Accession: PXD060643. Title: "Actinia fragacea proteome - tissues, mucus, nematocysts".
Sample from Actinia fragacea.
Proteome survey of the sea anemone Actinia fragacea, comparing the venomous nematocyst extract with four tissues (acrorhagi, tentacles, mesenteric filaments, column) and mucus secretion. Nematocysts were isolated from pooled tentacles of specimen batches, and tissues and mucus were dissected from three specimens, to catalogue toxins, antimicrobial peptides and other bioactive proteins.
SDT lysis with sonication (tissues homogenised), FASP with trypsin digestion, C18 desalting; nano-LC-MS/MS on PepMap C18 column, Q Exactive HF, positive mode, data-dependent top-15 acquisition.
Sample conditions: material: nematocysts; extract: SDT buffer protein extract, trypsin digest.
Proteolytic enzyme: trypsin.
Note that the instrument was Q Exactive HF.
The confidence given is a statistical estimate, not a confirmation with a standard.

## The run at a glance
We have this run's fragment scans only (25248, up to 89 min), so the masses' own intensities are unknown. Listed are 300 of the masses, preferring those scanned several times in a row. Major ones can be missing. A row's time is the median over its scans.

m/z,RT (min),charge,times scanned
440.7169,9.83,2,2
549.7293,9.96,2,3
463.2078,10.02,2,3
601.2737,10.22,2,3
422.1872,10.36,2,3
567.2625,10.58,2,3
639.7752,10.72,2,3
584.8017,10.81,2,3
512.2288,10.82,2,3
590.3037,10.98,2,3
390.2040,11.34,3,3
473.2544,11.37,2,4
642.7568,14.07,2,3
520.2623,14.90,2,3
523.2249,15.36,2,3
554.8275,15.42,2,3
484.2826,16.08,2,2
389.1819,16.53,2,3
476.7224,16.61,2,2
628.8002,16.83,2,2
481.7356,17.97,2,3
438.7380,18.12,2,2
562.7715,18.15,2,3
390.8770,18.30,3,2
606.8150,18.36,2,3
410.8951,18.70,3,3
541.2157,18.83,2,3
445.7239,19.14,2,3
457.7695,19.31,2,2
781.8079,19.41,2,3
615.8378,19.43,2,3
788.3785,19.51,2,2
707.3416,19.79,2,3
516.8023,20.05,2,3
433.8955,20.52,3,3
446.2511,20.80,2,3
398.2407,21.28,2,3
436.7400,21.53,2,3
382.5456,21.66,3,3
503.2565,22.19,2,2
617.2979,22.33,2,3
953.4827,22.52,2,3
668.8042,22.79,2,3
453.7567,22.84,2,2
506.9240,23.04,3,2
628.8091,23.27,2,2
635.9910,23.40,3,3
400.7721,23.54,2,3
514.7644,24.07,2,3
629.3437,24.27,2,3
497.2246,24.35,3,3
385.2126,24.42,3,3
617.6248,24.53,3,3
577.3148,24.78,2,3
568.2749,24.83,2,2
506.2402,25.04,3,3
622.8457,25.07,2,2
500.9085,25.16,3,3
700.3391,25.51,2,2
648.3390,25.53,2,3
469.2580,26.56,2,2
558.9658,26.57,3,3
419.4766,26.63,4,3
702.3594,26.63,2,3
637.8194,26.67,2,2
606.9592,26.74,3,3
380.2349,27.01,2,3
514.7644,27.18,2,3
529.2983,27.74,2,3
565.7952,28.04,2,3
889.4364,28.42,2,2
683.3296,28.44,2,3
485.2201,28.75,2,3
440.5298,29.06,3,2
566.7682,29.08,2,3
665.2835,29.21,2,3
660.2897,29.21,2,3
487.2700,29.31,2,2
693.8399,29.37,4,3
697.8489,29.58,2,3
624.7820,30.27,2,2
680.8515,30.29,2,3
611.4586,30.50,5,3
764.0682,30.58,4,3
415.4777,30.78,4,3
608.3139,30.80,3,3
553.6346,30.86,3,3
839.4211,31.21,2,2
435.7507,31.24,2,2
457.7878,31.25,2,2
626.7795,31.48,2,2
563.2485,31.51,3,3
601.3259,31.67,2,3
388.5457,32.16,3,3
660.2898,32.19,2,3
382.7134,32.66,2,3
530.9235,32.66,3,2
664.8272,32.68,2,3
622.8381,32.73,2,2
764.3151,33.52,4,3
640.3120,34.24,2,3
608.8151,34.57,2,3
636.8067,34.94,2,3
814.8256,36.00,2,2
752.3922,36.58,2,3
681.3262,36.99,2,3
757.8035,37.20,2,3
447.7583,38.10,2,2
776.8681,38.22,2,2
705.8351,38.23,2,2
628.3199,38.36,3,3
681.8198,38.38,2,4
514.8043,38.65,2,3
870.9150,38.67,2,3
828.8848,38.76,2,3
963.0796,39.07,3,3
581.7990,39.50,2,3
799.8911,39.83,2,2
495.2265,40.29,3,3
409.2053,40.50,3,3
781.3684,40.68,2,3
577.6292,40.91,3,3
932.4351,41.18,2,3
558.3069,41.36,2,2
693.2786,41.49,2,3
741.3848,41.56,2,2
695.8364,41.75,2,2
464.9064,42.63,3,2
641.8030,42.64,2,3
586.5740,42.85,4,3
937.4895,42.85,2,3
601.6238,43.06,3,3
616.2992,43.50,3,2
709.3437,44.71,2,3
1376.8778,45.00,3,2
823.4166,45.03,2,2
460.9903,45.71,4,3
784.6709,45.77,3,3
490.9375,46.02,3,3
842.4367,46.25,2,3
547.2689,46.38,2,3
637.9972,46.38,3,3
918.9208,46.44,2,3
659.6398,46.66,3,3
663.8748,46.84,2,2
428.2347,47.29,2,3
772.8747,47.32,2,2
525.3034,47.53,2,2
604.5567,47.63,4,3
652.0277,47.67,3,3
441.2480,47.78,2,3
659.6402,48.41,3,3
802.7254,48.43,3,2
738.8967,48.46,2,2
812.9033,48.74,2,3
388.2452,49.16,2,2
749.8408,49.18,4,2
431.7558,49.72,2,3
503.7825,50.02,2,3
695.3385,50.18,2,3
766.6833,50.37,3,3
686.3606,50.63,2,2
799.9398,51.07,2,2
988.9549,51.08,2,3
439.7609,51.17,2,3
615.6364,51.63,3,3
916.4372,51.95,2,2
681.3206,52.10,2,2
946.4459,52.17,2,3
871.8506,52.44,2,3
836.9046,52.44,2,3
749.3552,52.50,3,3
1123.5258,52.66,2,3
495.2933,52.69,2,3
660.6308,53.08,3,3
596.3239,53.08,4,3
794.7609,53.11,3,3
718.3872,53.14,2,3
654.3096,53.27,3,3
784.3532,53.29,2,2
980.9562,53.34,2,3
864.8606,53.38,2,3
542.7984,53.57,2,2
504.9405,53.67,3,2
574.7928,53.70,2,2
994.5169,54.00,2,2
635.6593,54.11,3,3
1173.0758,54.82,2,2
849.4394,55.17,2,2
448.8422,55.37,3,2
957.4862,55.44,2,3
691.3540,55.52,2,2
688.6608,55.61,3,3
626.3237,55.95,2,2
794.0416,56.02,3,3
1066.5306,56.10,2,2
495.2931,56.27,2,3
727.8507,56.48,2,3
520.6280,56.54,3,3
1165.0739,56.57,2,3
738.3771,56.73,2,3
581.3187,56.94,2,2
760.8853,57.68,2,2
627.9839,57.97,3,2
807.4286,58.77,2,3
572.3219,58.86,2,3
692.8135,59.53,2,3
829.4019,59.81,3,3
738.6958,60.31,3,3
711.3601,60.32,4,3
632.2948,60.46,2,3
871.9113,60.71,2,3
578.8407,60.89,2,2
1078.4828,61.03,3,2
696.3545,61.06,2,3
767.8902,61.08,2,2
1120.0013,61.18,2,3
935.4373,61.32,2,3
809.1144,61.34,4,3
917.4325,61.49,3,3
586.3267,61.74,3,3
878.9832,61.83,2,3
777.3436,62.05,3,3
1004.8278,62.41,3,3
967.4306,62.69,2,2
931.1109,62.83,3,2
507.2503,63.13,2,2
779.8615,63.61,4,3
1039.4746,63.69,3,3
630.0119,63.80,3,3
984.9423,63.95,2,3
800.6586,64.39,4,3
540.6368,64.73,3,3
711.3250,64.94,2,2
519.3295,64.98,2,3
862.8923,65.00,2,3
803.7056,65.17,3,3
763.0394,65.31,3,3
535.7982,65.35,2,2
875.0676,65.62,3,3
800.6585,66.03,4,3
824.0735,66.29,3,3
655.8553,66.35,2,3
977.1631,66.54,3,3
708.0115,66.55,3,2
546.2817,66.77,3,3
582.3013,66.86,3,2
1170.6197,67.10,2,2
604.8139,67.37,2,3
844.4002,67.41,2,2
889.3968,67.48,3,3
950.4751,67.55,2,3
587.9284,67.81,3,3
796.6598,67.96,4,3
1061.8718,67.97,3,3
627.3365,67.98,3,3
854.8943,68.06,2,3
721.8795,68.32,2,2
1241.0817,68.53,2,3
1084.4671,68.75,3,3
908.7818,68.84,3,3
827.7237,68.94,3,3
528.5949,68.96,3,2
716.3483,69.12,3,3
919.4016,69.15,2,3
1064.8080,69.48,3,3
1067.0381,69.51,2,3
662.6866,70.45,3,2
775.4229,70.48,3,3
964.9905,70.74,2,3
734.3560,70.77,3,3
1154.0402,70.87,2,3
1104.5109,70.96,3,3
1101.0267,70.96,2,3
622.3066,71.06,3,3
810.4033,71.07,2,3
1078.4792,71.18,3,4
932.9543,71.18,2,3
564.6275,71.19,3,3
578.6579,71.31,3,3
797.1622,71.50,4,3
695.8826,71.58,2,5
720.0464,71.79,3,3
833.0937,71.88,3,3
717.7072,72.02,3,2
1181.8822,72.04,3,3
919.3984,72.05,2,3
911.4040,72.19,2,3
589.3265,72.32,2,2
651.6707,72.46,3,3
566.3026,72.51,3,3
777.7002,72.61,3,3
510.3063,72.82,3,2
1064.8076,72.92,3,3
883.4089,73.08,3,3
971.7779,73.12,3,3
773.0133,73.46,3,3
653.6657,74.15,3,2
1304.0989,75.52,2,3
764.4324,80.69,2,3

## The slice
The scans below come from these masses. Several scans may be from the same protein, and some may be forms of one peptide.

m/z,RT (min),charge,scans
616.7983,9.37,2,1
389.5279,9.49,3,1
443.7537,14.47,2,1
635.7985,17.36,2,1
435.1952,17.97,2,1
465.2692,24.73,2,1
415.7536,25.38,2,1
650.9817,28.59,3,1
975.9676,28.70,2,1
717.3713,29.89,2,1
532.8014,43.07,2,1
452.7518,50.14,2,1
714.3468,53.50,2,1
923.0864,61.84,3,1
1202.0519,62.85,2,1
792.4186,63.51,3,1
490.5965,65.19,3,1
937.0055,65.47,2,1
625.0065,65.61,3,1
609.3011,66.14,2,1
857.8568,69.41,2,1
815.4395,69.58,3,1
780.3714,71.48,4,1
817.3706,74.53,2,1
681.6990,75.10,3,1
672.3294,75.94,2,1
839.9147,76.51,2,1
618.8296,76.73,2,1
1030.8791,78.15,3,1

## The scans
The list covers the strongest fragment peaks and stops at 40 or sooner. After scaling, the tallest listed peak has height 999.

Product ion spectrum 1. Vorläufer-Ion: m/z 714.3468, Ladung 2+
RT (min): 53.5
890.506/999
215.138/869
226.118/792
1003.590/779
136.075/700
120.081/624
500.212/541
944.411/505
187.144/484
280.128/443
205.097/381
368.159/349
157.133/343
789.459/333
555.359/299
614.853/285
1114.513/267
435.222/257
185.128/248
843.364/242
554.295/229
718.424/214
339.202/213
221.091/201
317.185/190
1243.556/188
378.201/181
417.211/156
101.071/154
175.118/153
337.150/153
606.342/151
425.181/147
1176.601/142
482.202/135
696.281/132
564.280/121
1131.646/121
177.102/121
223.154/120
Rank 1: ALEGLTFSESMSR, probable
Protein: Adenosylhomocysteinase (LOC116289498, A0A6P8H9S9, Actinia tenebrosa)
Labelled peaks: Imm-F 120.081, a2 157.133, y1 175.118, b2 185.128, y7 843.364, y8 944.411, y10 1114.513, y11 1243.556

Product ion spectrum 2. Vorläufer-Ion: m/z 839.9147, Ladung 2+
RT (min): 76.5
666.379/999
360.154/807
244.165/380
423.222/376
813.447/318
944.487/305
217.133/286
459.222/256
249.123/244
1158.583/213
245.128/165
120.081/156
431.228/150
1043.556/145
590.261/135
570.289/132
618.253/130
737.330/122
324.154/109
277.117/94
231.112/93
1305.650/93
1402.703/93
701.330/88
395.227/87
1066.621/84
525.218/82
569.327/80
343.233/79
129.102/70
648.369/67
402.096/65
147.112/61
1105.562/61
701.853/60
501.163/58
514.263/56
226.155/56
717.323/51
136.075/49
Rank 1: EFPFDVMFPPEVPK, secure
Protein: 2,3-bisphosphoglycerate-independent phosphoglycerate mutase (LOC116302246, A0A6P8IKM3, Actinia tenebrosa)
Labelled peaks: Imm-F 120.081, y1-H2O 129.102, y1 147.112, internal FP-CO 217.133, y2-H2O 226.155, y2 244.165, internal FP 245.128, a2 249.123, b2 277.117, internal PPE 324.154, y3 343.233, internal PFD 360.154, internal PPEV 423.222, internal PFDV 459.222, y5 569.327, internal PFDVM 590.261, b5-H2O 618.253, y6-H2O 648.369, y6 666.379, y12++ 701.853, b6-H2O 717.323, internal PFDVMF 737.330, y7 813.447, y8 944.487, y9 1043.556, y10 1158.583, y11 1305.650, y12 1402.703

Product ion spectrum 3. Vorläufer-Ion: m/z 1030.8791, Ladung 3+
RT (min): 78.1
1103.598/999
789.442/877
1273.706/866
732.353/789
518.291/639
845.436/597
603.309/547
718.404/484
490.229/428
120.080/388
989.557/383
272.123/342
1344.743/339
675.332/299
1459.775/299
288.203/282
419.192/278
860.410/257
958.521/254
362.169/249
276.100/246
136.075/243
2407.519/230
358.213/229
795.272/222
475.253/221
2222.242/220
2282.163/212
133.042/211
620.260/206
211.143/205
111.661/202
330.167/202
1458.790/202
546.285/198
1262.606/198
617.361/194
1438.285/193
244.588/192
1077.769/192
Rank 1: AFAEALEIIPYTLAENAGLNSIATVTELR, secure
Protein: T-complex protein 1 subunit delta (LOC116287567, A0A6P8HBP9, Actinia tenebrosa)
Labelled peaks: Imm-F 120.080, Imm-Y 136.075, internal IP 211.143, internal AEA 272.123, y2 288.203, internal VTE 330.167, internal PYT 362.169, b4 419.192, internal IPYT 475.253, b5 490.229, y4 518.291, b6 603.309, y5 617.361, internal PYTLAE 675.332, y6 718.404, b7 732.353, y7 789.442, b8 845.436, b9 958.521, y9 989.557, y10 1103.598, y12 1273.706, y13 1344.743, y14 1458.790

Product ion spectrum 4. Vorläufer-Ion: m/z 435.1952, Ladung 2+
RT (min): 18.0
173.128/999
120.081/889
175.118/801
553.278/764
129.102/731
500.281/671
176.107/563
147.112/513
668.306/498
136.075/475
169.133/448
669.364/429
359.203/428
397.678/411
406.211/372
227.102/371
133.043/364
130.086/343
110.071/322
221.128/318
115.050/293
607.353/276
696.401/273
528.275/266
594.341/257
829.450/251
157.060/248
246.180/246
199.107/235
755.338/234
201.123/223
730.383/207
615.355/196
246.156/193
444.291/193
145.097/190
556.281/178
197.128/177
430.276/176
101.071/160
Rank 1: GGSDFC[Carbamidomethyl]VK, secure
Protein: Adenosylhomocysteinase (LOC116289498, A0A6P8H9S9, Actinia tenebrosa)
Labelled peaks: b2 115.050, Imm-F 120.081, y1-H2O 129.102, y1-NH3 130.086, Imm-C(cam) 133.043, y1 147.112, y2 246.180, y7-H2O++ 397.678, y3 406.211, y4 553.278, y5 668.306, y6 755.338

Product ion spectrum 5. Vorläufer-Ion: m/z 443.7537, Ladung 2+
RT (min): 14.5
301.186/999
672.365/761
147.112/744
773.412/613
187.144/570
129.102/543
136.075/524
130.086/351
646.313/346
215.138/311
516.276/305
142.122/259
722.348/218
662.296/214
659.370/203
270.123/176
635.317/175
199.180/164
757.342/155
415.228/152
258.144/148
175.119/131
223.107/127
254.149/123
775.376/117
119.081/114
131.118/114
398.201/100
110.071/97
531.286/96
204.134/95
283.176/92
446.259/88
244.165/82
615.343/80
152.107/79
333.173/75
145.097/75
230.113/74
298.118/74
Rank 1: ITGVTNPGK, secure
Protein: T-complex protein 1 subunit delta (LOC116287567, A0A6P8HBP9, Actinia tenebrosa)
Labelled peaks: y1-H2O 129.102, y1-NH3 130.086, y1 147.112, a2 187.144, y2 204.134, b2 215.138, a3 244.165, b3-H2O 254.149, internal TGV 258.144, y3-H2O 283.176, y3 301.186, y4-NH3 398.201, y4 415.228, y5 516.276, y6 615.343, y7 672.365, y8 773.412

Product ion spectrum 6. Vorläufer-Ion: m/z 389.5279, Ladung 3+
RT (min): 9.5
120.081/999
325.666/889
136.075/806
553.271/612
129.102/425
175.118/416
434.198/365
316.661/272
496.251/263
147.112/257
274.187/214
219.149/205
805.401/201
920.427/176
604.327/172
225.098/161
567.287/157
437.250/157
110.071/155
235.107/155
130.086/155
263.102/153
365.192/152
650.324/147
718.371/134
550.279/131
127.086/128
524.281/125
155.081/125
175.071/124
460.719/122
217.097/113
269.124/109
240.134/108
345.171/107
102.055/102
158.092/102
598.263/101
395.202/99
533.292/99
Rank 1: VFDSNAEKEK, secure
Protein: peptidylprolyl isomerase (LOC116308236, A0A6P8J4C0, Actinia tenebrosa)
Labelled peaks: Imm-E 102.055, Imm-F 120.081, y1-H2O 129.102, y1-NH3 130.086, y1 147.112, a2 219.149, y8++ 460.719, y4 533.292, y5 604.327, y6 718.371, y7 805.401, y8 920.427
Likely co-fragmented peptide: AGPGTGYR, charge 2, m/z 389.70; its peaks: y1 175.118, y3 395.202, y4 496.251, y5 553.271, y6 650.324

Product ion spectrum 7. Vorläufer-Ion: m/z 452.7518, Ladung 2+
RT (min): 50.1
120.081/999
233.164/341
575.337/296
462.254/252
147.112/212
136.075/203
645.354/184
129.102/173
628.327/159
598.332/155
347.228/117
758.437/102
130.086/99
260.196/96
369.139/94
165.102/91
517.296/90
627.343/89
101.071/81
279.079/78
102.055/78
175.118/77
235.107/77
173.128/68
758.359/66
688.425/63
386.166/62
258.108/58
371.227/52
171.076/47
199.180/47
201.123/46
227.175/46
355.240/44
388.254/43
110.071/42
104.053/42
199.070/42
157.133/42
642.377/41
Rank 1: ESILDSLK, secure
Protein: Adenosylhomocysteinase (LOC116289498, A0A6P8H9S9, Actinia tenebrosa)
Labelled peaks: a1 102.055, y1-H2O 129.102, y1-NH3 130.086, y1 147.112, b2-H2O 199.070, y2 260.196, y3 347.228, y4 462.254, y5 575.337, y6 688.425

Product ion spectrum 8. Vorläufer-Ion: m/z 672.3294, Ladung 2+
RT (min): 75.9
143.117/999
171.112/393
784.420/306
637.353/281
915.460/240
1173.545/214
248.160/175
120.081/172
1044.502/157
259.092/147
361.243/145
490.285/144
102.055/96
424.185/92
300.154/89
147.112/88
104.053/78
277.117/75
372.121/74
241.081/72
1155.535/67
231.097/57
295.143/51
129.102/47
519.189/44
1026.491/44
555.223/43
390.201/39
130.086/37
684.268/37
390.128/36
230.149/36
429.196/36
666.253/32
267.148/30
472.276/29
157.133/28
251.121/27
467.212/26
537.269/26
Rank 1: GIEEMFFELTK, secure
Protein: Ras-related protein Rab-21 (LOC116289400, A0A6P8HAK0, Actinia tenebrosa)
Labelled peaks: Imm-E 102.055, Imm-M 104.053, Imm-F 120.081, y1-H2O 129.102, y1-NH3 130.086, a2 143.117, y1 147.112, b2 171.112, y2-H2O 230.149, internal EE-CO 231.097, internal EE-H2O 241.081, y2 248.160, internal EE 259.092, internal FF-CO 267.148, internal FE 277.117, internal FF 295.143, b3 300.154, y3 361.243, internal EEM-H2O 372.121, internal EEM 390.128, internal FEL 390.201, internal FFE 424.185, b4 429.196, y4-H2O 472.276, y4 490.285, internal FFEL 537.269, internal EMFF 555.223, y5 637.353, y6 784.420, y7 915.460, y8-H2O 1026.491, y8 1044.502, y9-H2O 1155.535, y9 1173.545

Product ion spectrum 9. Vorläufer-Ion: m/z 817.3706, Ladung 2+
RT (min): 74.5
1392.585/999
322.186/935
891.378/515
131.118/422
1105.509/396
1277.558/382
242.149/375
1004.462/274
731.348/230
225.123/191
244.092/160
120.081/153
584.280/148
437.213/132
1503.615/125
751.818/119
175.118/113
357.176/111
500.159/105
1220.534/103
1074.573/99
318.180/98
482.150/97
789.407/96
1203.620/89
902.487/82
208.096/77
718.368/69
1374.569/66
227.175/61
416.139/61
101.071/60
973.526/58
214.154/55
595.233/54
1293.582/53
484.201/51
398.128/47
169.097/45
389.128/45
Rank 1: IQDGDTLC[Carbamidomethyl]FFDFR, secure
Protein: 2,3-bisphosphoglycerate-independent phosphoglycerate mutase (LOC116302246, A0A6P8IKM3, Actinia tenebrosa)
Labelled peaks: Imm-Q 101.071, Imm-F 120.081, y1 175.118, a2 214.154, b2-NH3 225.123, b2 242.149, internal QD 244.092, y2 322.186, b3 357.176, internal DGDT 389.128, internal QDGD 416.139, y3 437.213, y4 584.280, y5 731.348, y12-H2O++ 751.818, y6 891.378, y7 1004.462, y8 1105.509, y9 1220.534, y10 1277.558, y11-H2O 1374.569, y11 1392.585, y12-NH3 1503.615

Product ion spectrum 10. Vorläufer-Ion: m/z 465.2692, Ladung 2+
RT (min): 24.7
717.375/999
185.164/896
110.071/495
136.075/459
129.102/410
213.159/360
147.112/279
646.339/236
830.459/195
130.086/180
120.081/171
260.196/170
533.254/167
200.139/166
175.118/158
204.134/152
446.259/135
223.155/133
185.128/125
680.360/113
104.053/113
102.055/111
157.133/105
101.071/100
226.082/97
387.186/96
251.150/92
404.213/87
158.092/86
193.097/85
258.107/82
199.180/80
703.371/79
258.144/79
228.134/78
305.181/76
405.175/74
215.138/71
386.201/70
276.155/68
Rank 1: VLALEQEK, secure
Protein: peptidylprolyl isomerase (LOC116308236, A0A6P8J4C0, Actinia tenebrosa)
Labelled peaks: Imm-Q 101.071, Imm-E 102.055, y1-H2O 129.102, y1-NH3 130.086, y1 147.112, internal LA-CO 157.133, internal LA 185.128, a2 185.164, b2 213.159, internal EQ 258.107, y2-H2O 258.144, y2 276.155, y3-H2O 386.201, y3-NH3 387.186, y3 404.213, y4 533.254, y5 646.339, y6 717.375, y7 830.459

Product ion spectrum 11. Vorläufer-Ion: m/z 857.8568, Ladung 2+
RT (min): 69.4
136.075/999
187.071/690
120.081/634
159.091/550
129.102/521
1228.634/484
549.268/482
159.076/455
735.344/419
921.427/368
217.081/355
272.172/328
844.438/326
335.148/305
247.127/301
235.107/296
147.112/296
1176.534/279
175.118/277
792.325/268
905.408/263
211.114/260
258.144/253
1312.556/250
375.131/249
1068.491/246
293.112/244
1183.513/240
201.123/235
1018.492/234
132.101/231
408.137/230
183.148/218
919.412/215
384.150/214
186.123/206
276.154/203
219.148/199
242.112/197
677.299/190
Rank 1: GESEEDFWWC[Carbamidomethyl]IEK, secure
Protein: Adenosylhomocysteinase (LOC116289498, A0A6P8H9S9, Actinia tenebrosa)
Labelled peaks: Imm-F 120.081, y1-H2O 129.102, y1 147.112, a2 159.076, Imm-W 159.091, b2 187.071, y2-H2O 258.144, y2 276.154, y4 549.268, y5 735.344, y6 921.427, y7 1068.491, y8 1183.513, y9 1312.556

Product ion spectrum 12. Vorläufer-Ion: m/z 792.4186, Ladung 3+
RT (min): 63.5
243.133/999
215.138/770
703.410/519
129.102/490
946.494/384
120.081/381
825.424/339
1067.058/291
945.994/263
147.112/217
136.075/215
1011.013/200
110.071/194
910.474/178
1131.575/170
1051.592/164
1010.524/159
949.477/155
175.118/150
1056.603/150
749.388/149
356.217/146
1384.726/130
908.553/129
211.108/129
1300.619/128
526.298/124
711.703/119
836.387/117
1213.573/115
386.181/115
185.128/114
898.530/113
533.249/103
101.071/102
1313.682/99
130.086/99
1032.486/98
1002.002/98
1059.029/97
Rank 1: IELEAGIHQAFDGYKPFQALK, secure
Protein: Uncharacterized protein LOC116305028 (LOC116305028, A0A6P8IUU8, Actinia tenebrosa)
Labelled peaks: Imm-Q 101.071, Imm-H 110.071, Imm-F 120.081, y1-H2O 129.102, y1-NH3 130.086, Imm-Y 136.075, y1 147.112, internal AL 185.128, a2 215.138, b2 243.133, b3 356.217, y9++ 526.298, y6 703.410, y19+++ 711.703, y14++ 825.424, y16++ 910.474, y17++ 945.994, y17++ isotope 946.494, y18-NH3++ 1002.002, y18++ 1010.524, y9 1051.592, y19++ 1067.058, y20++ 1131.575, y11 1313.682, y12 1384.726

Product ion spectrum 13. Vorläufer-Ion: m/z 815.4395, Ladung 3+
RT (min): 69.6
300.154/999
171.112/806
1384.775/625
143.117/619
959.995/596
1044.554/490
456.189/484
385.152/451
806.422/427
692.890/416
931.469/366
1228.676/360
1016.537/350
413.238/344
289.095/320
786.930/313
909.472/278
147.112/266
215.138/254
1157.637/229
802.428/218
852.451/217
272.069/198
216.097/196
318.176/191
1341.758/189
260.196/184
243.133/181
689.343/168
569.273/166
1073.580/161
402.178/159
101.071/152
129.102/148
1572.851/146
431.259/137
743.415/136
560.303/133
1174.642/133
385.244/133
Rank 1: AVEILTNMSTPLSLNDRESLLK, secure
Protein: T-complex protein 1 subunit delta (LOC116287567, A0A6P8HBP9, Actinia tenebrosa)
Labelled peaks: y1-H2O 129.102, a2 143.117, y1 147.112, b2 171.112, internal LT 215.138, internal TN 216.097, internal EI 243.133, y2 260.196, b3 300.154, a4 385.244, b4 413.238, y12++ 692.890, y13++ 743.415, y14++ 786.930, y15++ 852.451, y16++ 909.472, y17++ 959.995, y18++ 1016.537, y10 1174.642, y12 1384.775, y14 1572.851

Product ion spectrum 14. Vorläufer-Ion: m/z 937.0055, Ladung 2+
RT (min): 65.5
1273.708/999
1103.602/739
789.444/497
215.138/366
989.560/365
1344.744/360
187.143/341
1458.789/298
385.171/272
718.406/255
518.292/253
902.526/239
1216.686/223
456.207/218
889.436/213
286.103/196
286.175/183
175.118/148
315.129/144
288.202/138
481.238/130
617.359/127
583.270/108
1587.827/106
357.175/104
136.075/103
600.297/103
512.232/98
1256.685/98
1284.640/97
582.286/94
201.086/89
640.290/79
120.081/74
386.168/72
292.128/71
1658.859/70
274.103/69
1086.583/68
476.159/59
Compared with scan 3, the neutral mass is about 1217.62 Da lighter. The peaks in common include scan 3's y5, y6, y7, y9, y10, y12, y13 and y14.
Rank 1: TLAENAGLNSIATVTELR, secure
Protein: T-complex protein 1 subunit delta (LOC116287567, A0A6P8HBP9, Actinia tenebrosa)
Labelled peaks: y1 175.118, a2 187.143, internal AE 201.086, b2 215.138, b3 286.175, y2 288.202, internal AEN 315.129, internal AENA 386.168, b5-NH3 512.232, y4 518.292, b6-H2O 582.286, b6-NH3 583.270, b6 600.297, y5 617.359, b7-NH3 640.290, y6 718.406, y7 789.444, y8 902.526, y9 989.560, y10-NH3 1086.583, y10 1103.602, y11 1216.686, y12-NH3 1256.685, y12 1273.708, y13 1344.744, y14 1458.789, y15 1587.827, y16 1658.859

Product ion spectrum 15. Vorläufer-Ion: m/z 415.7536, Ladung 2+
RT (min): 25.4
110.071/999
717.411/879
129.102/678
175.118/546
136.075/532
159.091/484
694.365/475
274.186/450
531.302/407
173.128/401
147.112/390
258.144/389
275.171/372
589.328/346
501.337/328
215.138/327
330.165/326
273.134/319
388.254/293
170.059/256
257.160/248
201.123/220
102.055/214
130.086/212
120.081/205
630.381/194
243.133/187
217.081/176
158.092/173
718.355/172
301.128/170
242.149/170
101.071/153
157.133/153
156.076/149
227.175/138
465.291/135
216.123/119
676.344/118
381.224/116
Rank 1: ISELLQK, secure
Protein: peptidylprolyl isomerase (LOC116308236, A0A6P8J4C0, Actinia tenebrosa)
Labelled peaks: Imm-Q 101.071, Imm-E 102.055, y1-H2O 129.102, y1-NH3 130.086, y1 147.112, a2 173.128, b2 201.123, y2-H2O 257.160, y2-NH3 258.144, y2 275.171, b3 330.165, y3 388.254, y4 501.337, y5 630.381, y6 717.411

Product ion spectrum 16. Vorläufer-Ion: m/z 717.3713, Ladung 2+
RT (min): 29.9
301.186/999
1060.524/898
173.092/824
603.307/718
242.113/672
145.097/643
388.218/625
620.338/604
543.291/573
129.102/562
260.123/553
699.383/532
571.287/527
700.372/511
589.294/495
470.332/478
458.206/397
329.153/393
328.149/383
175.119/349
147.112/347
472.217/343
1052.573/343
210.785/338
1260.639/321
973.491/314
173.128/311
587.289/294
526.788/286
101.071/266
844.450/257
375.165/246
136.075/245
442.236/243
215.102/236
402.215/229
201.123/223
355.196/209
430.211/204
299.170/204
Rank 1: TASLSEQLSQSPGK with an M+1 precursor, secure
Protein: peptidylprolyl isomerase (LOC116308236, A0A6P8J4C0, Actinia tenebrosa)
Labelled peaks: Imm-Q 101.071, y1-H2O 129.102, a2 145.097, y1 147.112, b2 173.092, internal SL-CO 173.128, internal SL 201.123, b3-H2O 242.113, b3 260.123, y3 301.186, b4-H2O 355.196, y4 388.218, y6 603.307, y8 844.450, y9 973.491, y10 1060.524, y12 1260.639

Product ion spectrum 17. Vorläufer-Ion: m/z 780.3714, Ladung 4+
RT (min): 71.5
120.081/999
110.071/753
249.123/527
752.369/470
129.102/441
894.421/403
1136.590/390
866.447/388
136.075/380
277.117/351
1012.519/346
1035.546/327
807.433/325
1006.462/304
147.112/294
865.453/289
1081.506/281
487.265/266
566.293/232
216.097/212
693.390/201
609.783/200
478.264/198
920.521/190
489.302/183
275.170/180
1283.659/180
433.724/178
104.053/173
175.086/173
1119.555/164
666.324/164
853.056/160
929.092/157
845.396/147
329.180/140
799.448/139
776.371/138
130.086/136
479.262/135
Rank 1: KMDEYVAMLHLP[Oxidation]TFDAHLTEPSDDQAK, outside chance; or KMDEYVAMLHLPTFDAHLTEP[Oxidation]SDDQAK, outside chance; or KMDEYVAMLHLPTFDAH[Oxidation]LTEPSDDQAK, outside chance
Same sequence; the site is what is uncertain.
Protein: Adenosylhomocysteinase (LOC116289498, A0A6P8H9S9, Actinia tenebrosa), if the peptide is right
Labelled peaks (best match): Imm-M 104.053, Imm-H 110.071, Imm-F 120.081, y1-H2O 129.102, y1-NH3 130.086, Imm-Y 136.075, y1 147.112, y3-NH3 329.180, b10++ 609.783, b11++ 666.324, y16++ 894.421, b9 1081.506

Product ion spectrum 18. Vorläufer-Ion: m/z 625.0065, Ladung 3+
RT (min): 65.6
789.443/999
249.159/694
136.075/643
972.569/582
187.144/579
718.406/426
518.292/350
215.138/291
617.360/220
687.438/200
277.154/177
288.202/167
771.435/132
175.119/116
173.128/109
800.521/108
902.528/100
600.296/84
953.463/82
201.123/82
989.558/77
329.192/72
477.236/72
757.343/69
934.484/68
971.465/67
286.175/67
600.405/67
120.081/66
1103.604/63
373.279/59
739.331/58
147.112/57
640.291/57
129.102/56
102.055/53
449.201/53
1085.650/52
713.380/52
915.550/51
Same neutral mass as scan 14, in a different charge state and at about the same time. Shared peaks include that scan's y2, y4, y5, y6, y7, y8, y9 and y10.
Rank 1: TLAENAGLNSIATVTELR, secure
Protein: T-complex protein 1 subunit delta (LOC116287567, A0A6P8HBP9, Actinia tenebrosa)
Labelled peaks: Imm-E 102.055, internal SI-CO 173.128, y1 175.119, a2 187.144, internal SI 201.123, b2 215.138, b3 286.175, y2 288.202, y4 518.292, b6 600.296, y5 617.360, b7-NH3 640.291, y6 718.406, y7-H2O 771.435, y7 789.443, y8 902.528, b10-H2O 953.463, y9 989.558, y10 1103.604

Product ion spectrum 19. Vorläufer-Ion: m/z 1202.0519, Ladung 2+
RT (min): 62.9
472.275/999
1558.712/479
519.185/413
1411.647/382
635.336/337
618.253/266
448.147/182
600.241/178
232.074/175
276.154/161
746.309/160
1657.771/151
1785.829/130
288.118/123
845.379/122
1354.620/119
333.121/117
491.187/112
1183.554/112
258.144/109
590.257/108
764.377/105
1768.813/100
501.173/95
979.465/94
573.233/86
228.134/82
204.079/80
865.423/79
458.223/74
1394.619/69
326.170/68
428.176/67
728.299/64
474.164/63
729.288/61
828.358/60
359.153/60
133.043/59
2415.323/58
Rank 1: C[Carbamidomethyl]ATDAVQVFGGNGFNTEYPVEK, secure
Protein: Medium-chain specific acyl-CoA dehydrogenase, mitochondrial (LOC116293802, A0A6P8HX40, Actinia tenebrosa)
Labelled peaks: a1 133.043, a2 204.079, internal VQ 228.134, b2 232.074, y2-H2O 258.144, y2 276.154, internal ATD 288.118, internal PVE 326.170, b3 333.121, internal ATDA 359.153, b4 448.147, y4 472.275, a5 491.187, b5-H2O 501.173, b5 519.185, a6 590.257, b6-H2O 600.241, b6 618.253, y5 635.336, b7-H2O 728.299, b7-NH3 729.288, b7 746.309, y6 764.377, b8-NH3 828.358, b8 845.379, y7 865.423, y8 979.465, y10 1183.554, y12 1354.620, y13-NH3 1394.619, y13 1411.647, y14 1558.712, y15 1657.771, y16-NH3 1768.813, y16 1785.829

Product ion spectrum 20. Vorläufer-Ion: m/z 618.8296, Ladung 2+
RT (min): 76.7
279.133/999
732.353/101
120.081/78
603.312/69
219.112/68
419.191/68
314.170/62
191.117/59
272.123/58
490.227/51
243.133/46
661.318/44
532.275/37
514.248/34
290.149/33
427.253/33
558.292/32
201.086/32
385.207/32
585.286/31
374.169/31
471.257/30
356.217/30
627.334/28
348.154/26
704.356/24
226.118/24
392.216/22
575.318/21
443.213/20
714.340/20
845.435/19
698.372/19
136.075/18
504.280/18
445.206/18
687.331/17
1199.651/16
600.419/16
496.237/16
Against scan 3, the neutral mass is about 1853.97 Da lighter. The peaks in common include scan 3's b4, b5, b6, b7 and b8.
Rank 1: AFAEALEIIPY, secure
Protein: T-complex protein 1 subunit delta (LOC116287567, A0A6P8HBP9, Actinia tenebrosa)
Labelled peaks: Imm-F 120.081, Imm-Y 136.075, a2 191.117, internal AE 201.086, b2 219.112, internal LE 243.133, internal AEA 272.123, y2 279.133, b3 290.149, internal EAL 314.170, internal FAE 348.154, internal LEI 356.217, internal AEAL 385.207, y3 392.216, b4 419.191, internal ALEI 427.253, internal EALE 443.213, b5 490.227, a6 575.318, b6 603.312, a7 704.356, b7-H2O 714.340, b7 732.353, b8 845.435

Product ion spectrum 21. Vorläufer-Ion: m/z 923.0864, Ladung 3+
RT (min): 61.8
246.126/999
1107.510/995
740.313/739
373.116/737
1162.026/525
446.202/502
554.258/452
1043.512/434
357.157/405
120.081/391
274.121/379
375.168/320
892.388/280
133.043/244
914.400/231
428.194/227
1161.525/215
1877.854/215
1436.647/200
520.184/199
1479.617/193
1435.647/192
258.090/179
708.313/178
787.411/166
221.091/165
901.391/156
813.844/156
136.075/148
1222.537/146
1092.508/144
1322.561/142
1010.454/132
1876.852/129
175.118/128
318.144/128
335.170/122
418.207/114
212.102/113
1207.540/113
Rank 1: C[Carbamidomethyl]ITAPGYQPNMVLDDGGDATHLMYK, probable
Protein: Adenosylhomocysteinase (LOC116289498, A0A6P8H9S9, Actinia tenebrosa)
Labelled peaks: a1 133.043, Imm-Y 136.075, a2 246.126, b2 274.121, internal PGY 318.144, b3-H2O 357.157, b3 375.168, b4-H2O 428.194, b4 446.202, y10 1092.508, y21++ 1161.525, y21++ isotope 1162.026, y11 1207.540, y12 1322.561, y13 1435.647, y13 isotope 1436.647, y17 1876.852, y17 isotope 1877.854

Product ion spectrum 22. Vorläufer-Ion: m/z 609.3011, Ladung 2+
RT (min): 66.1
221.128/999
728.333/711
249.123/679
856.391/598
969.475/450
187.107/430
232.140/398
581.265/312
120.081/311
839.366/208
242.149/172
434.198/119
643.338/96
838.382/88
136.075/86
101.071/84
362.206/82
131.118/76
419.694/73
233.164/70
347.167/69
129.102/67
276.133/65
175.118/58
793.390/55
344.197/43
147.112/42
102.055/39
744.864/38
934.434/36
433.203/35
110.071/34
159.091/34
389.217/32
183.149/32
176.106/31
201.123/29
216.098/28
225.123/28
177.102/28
Rank 1: TFIQFFSDGR, secure
Protein: 2,3-bisphosphoglycerate-independent phosphoglycerate mutase (LOC116302246, A0A6P8IKM3, Actinia tenebrosa)
Labelled peaks: Imm-Q 101.071, Imm-F 120.081, y1 175.118, a2 221.128, y2 232.140, internal IQ 242.149, b2 249.123, internal QF 276.133, b3-H2O 344.197, y3 347.167, b3 362.206, internal FIQ 389.217, y7-H2O++ 419.694, y4 434.198, y5 581.265, y6 728.333, y7-H2O 838.382, y7-NH3 839.366, y7 856.391, y8 969.475

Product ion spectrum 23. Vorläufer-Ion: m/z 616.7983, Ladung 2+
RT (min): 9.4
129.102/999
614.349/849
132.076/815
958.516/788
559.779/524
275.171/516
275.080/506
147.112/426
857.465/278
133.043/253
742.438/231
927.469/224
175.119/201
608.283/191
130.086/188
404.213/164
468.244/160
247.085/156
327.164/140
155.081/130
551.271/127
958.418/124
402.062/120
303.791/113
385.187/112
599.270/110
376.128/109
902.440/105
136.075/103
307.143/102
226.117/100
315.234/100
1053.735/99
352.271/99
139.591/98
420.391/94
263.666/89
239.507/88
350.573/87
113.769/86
Rank 1: NC[Carbamidomethyl]TDKPLEGAK, secure
Protein: Adenosylhomocysteinase (LOC116289498, A0A6P8H9S9, Actinia tenebrosa)
Labelled peaks: y1-H2O 129.102, y1-NH3 130.086, Imm-C(cam) 133.043, y1 147.112, a2 247.085, b2 275.080, y3 275.171, b3 376.128, y4 404.213, internal PLEGA 468.244, y10++ 559.779, parent-NH3++ 608.283, y6 614.349, y7 742.438, y8 857.465, b8 958.418, y9 958.516

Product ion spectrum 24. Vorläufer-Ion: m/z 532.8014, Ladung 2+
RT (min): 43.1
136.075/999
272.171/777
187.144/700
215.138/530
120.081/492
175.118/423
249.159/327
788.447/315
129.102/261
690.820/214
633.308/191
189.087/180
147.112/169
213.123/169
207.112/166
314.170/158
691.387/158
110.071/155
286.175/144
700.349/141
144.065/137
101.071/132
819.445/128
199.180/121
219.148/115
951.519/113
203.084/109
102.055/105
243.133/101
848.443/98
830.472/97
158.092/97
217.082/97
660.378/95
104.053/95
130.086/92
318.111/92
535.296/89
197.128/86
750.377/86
Rank 1: LYGSDVVALK, probable
Protein: Uncharacterized protein LOC116298316 (LOC116298316, A0A6P8I3Y0, Actinia tenebrosa)
Labelled peaks: y1-H2O 129.102, y1-NH3 130.086, Imm-Y 136.075, y1 147.112, a2 249.159, internal DVV 314.170, y8 788.447, y9 951.519

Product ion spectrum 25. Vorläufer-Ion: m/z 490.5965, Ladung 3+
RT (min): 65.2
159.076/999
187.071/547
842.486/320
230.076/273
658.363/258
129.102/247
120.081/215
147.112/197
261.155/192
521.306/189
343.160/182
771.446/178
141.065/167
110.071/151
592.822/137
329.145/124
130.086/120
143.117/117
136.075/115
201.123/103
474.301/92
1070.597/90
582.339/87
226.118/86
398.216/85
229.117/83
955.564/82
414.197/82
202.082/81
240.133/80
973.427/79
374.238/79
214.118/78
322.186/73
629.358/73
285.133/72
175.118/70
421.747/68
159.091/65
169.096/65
Rank 1: DAVNDLALHFLNK, secure
Protein: T-complex protein 1 subunit delta (LOC116287567, A0A6P8HBP9, Actinia tenebrosa)
Labelled peaks: Imm-H 110.071, Imm-F 120.081, y1-H2O 129.102, y1-NH3 130.086, y1 147.112, a2 159.076, b2 187.071, internal DL-CO 201.123, internal ND-CO 202.082, internal VN 214.118, internal DL 229.117, internal ND 230.076, y2 261.155, internal HF 285.133, internal ALH 322.186, internal VND 329.145, internal NDL 343.160, y3 374.238, internal LHF 398.216, internal NDLA 414.197, y7++ 421.747, y4 521.306, y10++ 592.822, y5 658.363, y6 771.446, y7 842.486, y8 955.564, y9 1070.597

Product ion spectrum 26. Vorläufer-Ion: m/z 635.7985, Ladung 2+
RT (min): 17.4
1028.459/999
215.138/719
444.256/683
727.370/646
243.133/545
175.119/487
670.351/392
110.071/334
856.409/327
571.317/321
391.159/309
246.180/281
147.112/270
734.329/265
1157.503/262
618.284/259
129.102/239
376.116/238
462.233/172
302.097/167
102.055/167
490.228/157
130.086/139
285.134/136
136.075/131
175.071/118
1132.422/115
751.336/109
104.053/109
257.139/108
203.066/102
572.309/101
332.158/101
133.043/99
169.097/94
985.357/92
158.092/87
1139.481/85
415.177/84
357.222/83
Rank 1: IEGDEGPEPATR, secure
Protein: DNA-directed RNA polymerases I, II, and III subunit RPABC3 (LOC116293938, A0A6P8HQC0, Actinia tenebrosa)
Labelled peaks: Imm-E 102.055, y1-NH3 158.092, internal PA 169.097, y1 175.119, a2 215.138, b2 243.133, internal EGD 302.097, b4 415.177, y4 444.256, y6 670.351, y7 727.370, y8 856.409, y10 1028.459, y11 1157.503

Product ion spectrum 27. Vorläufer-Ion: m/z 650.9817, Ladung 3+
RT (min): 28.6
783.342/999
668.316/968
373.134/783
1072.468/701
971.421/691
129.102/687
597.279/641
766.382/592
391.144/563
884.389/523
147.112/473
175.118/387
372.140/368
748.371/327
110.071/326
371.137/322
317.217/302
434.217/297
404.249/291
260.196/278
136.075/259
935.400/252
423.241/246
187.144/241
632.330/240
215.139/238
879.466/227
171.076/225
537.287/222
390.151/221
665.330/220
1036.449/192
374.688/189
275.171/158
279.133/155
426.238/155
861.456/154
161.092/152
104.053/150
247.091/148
Rank 1: LAQHSQTLTSTDAYC[Carbamidomethyl]VR, secure
Protein: T-complex protein 1 subunit delta (LOC116287567, A0A6P8HBP9, Actinia tenebrosa)
Labelled peaks: Imm-H 110.071, Imm-Y 136.075, y1 175.118, internal TL-CO 187.144, internal TL 215.139, b7-H2O++ 374.688, y3 434.217, y4 597.279, b6 665.330, y5 668.316, b7-H2O 748.371, b7 766.382, y6 783.342, b8-H2O 861.456, b8 879.466, y7 884.389, y8 971.421, y9 1072.468

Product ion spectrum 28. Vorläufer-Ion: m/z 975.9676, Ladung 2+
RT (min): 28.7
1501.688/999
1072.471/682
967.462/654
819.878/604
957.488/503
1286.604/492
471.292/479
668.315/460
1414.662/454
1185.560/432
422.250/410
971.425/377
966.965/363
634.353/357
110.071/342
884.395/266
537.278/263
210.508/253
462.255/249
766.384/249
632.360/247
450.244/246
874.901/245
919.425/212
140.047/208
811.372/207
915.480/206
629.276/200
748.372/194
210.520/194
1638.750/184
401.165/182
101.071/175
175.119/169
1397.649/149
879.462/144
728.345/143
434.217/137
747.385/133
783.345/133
The same neutral mass as scan 27, in a different charge state and at about the same time. Shared peaks include that scan's b8, y1, y3, y5, y6, y7, y8 and y9.
Rank 1: LAQHSQTLTSTDAYC[Carbamidomethyl]VR, secure
Protein: T-complex protein 1 subunit delta (LOC116287567, A0A6P8HBP9, Actinia tenebrosa)
Labelled peaks: Imm-Q 101.071, Imm-H 110.071, y1 175.119, a4 422.250, y3 434.217, b4 450.244, b5 537.278, y5 668.315, b7-H2O 748.372, b7 766.384, y6 783.345, y14-NH3++ 811.372, y14++ 819.878, y15-H2O++ 874.901, b8 879.462, y7 884.395, y16++ 919.425, parent-H2O++ 966.965, parent-NH3++ 967.462, y8 971.425, y9 1072.471, y10 1185.560, y11 1286.604, y12 1414.662, y13 1501.688, y14 1638.750

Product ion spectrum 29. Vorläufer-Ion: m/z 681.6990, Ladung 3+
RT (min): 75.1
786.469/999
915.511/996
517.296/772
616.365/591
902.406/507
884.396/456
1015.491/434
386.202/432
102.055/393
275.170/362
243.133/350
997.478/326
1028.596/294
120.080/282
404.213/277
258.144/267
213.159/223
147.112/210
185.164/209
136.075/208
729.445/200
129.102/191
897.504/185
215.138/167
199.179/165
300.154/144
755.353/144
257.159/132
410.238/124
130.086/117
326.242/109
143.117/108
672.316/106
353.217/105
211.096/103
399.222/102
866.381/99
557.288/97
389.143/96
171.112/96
Rank 1: LGGTVEDTELIEGLVLEQK, secure
Protein: T-complex protein 1 subunit delta (LOC116287567, A0A6P8HBP9, Actinia tenebrosa)
Labelled peaks: Imm-E 102.055, y1-H2O 129.102, y1-NH3 130.086, a2 143.117, y1 147.112, b2 171.112, internal LV-CO 185.164, internal LV 213.159, internal EL-CO 215.138, internal EL 243.133, y2-H2O 257.159, y2-NH3 258.144, y2 275.170, internal IEG 300.154, internal LVL 326.242, y3-H2O 386.202, internal EGLV 399.222, y3 404.213, b5-H2O 410.238, y4 517.296, b6 557.288, y5 616.365, b7 672.316, y6 729.445, b8-H2O 755.353, y7 786.469, b9-H2O 884.396, y8-H2O 897.504, b9 902.406, y8 915.511, b10-H2O 997.478, b10 1015.491, y9 1028.596

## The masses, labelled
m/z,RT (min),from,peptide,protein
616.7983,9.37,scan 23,NC[Carbamidomethyl]TDKPLEGAK,Adenosylhomocysteinase (A0A6P8H9S9)
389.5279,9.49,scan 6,VFDSNAEKEK,peptidylprolyl isomerase (A0A6P8J4C0)
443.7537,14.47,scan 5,ITGVTNPGK,T-complex protein 1 subunit delta (A0A6P8HBP9)
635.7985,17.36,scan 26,IEGDEGPEPATR,"DNA-directed RNA polymerases I, II, and III subunit RPABC3 (A0A6P8HQC0)"
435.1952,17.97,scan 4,GGSDFC[Carbamidomethyl]VK,Adenosylhomocysteinase (A0A6P8H9S9)
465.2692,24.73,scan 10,VLALEQEK,peptidylprolyl isomerase (A0A6P8J4C0)
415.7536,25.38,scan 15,ISELLQK,peptidylprolyl isomerase (A0A6P8J4C0)
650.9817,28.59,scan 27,LAQHSQTLTSTDAYC[Carbamidomethyl]VR,T-complex protein 1 subunit delta (A0A6P8HBP9)
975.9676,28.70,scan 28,LAQHSQTLTSTDAYC[Carbamidomethyl]VR,T-complex protein 1 subunit delta (A0A6P8HBP9)
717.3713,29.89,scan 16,TASLSEQLSQSPGK with an M+1 precursor,peptidylprolyl isomerase (A0A6P8J4C0)
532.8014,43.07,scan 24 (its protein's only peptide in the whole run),LYGSDVVALK,Uncharacterized protein LOC116298316 (A0A6P8I3Y0) (rests on one peptide)
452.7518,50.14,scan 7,ESILDSLK,Adenosylhomocysteinase (A0A6P8H9S9)
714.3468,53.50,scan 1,ALEGLTFSESMSR,Adenosylhomocysteinase (A0A6P8H9S9)
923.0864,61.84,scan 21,C[Carbamidomethyl]ITAPGYQPNMVLDDGGDATHLMYK,Adenosylhomocysteinase (A0A6P8H9S9)
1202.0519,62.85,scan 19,C[Carbamidomethyl]ATDAVQVFGGNGFNTEYPVEK,"Medium-chain specific acyl-CoA dehydrogenase, mitochondrial (A0A6P8HX40)"
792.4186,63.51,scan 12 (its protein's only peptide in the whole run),IELEAGIHQAFDGYKPFQALK,Uncharacterized protein LOC116305028 (A0A6P8IUU8) (rests on one peptide)
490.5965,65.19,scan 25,DAVNDLALHFLNK,T-complex protein 1 subunit delta (A0A6P8HBP9)
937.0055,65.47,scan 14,TLAENAGLNSIATVTELR,T-complex protein 1 subunit delta (A0A6P8HBP9)
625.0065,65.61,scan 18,TLAENAGLNSIATVTELR,T-complex protein 1 subunit delta (A0A6P8HBP9)
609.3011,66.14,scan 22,TFIQFFSDGR,"2,3-bisphosphoglycerate-independent phosphoglycerate mutase (A0A6P8IKM3)"
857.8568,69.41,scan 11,GESEEDFWWC[Carbamidomethyl]IEK,Adenosylhomocysteinase (A0A6P8H9S9)
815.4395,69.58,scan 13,AVEILTNMSTPLSLNDRESLLK,T-complex protein 1 subunit delta (A0A6P8HBP9)
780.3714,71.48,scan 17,KMDEYVAMLHLP[Oxidation]TFDAHLTEPSDDQAK (only a guess),"Adenosylhomocysteinase (A0A6P8H9S9), if the peptide is right"
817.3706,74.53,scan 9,IQDGDTLC[Carbamidomethyl]FFDFR,"2,3-bisphosphoglycerate-independent phosphoglycerate mutase (A0A6P8IKM3)"
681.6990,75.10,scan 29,LGGTVEDTELIEGLVLEQK,T-complex protein 1 subunit delta (A0A6P8HBP9)
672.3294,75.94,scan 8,GIEEMFFELTK,Ras-related protein Rab-21 (A0A6P8HAK0)
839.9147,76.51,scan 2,EFPFDVMFPPEVPK,"2,3-bisphosphoglycerate-independent phosphoglycerate mutase (A0A6P8IKM3)"
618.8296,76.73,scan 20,AFAEALEIIPY,T-complex protein 1 subunit delta (A0A6P8HBP9)
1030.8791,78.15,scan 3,AFAEALEIIPYTLAENAGLNSIATVTELR,T-complex protein 1 subunit delta (A0A6P8HBP9)

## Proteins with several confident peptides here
- Scans 1, 4, 7, 11, 21 and 23: 6 peptides of Adenosylhomocysteinase (LOC116289498, A0A6P8H9S9, Actinia tenebrosa). These scans cover residues 28-40, 87-94, 123-133, 188-225 and 281-288 of its 516 residues. Scan 17 may belong here too.
- Scans 2, 9 and 22: 3 peptides of 2,3-bisphosphoglycerate-independent phosphoglycerate mutase (LOC116302246, A0A6P8IKM3, Actinia tenebrosa). These scans cover residues 148-157, 254-266 and 303-316 of its 515 residues.
- Scans 3, 5, 13, 14, 18, 20, 25, 27, 28 and 29: 8 peptides of T-complex protein 1 subunit delta (LOC116287567, A0A6P8HBP9, Actinia tenebrosa). These scans cover residues 141-162, 211-229, 306-318, 374-382 and 434-479 of its 537 residues.
- Scans 6, 10, 15 and 16: 4 peptides of peptidylprolyl isomerase (LOC116308236, A0A6P8J4C0, Actinia tenebrosa). These scans cover residues 206-215, 338-351, 613-619 and 649-656 of its 1296 residues.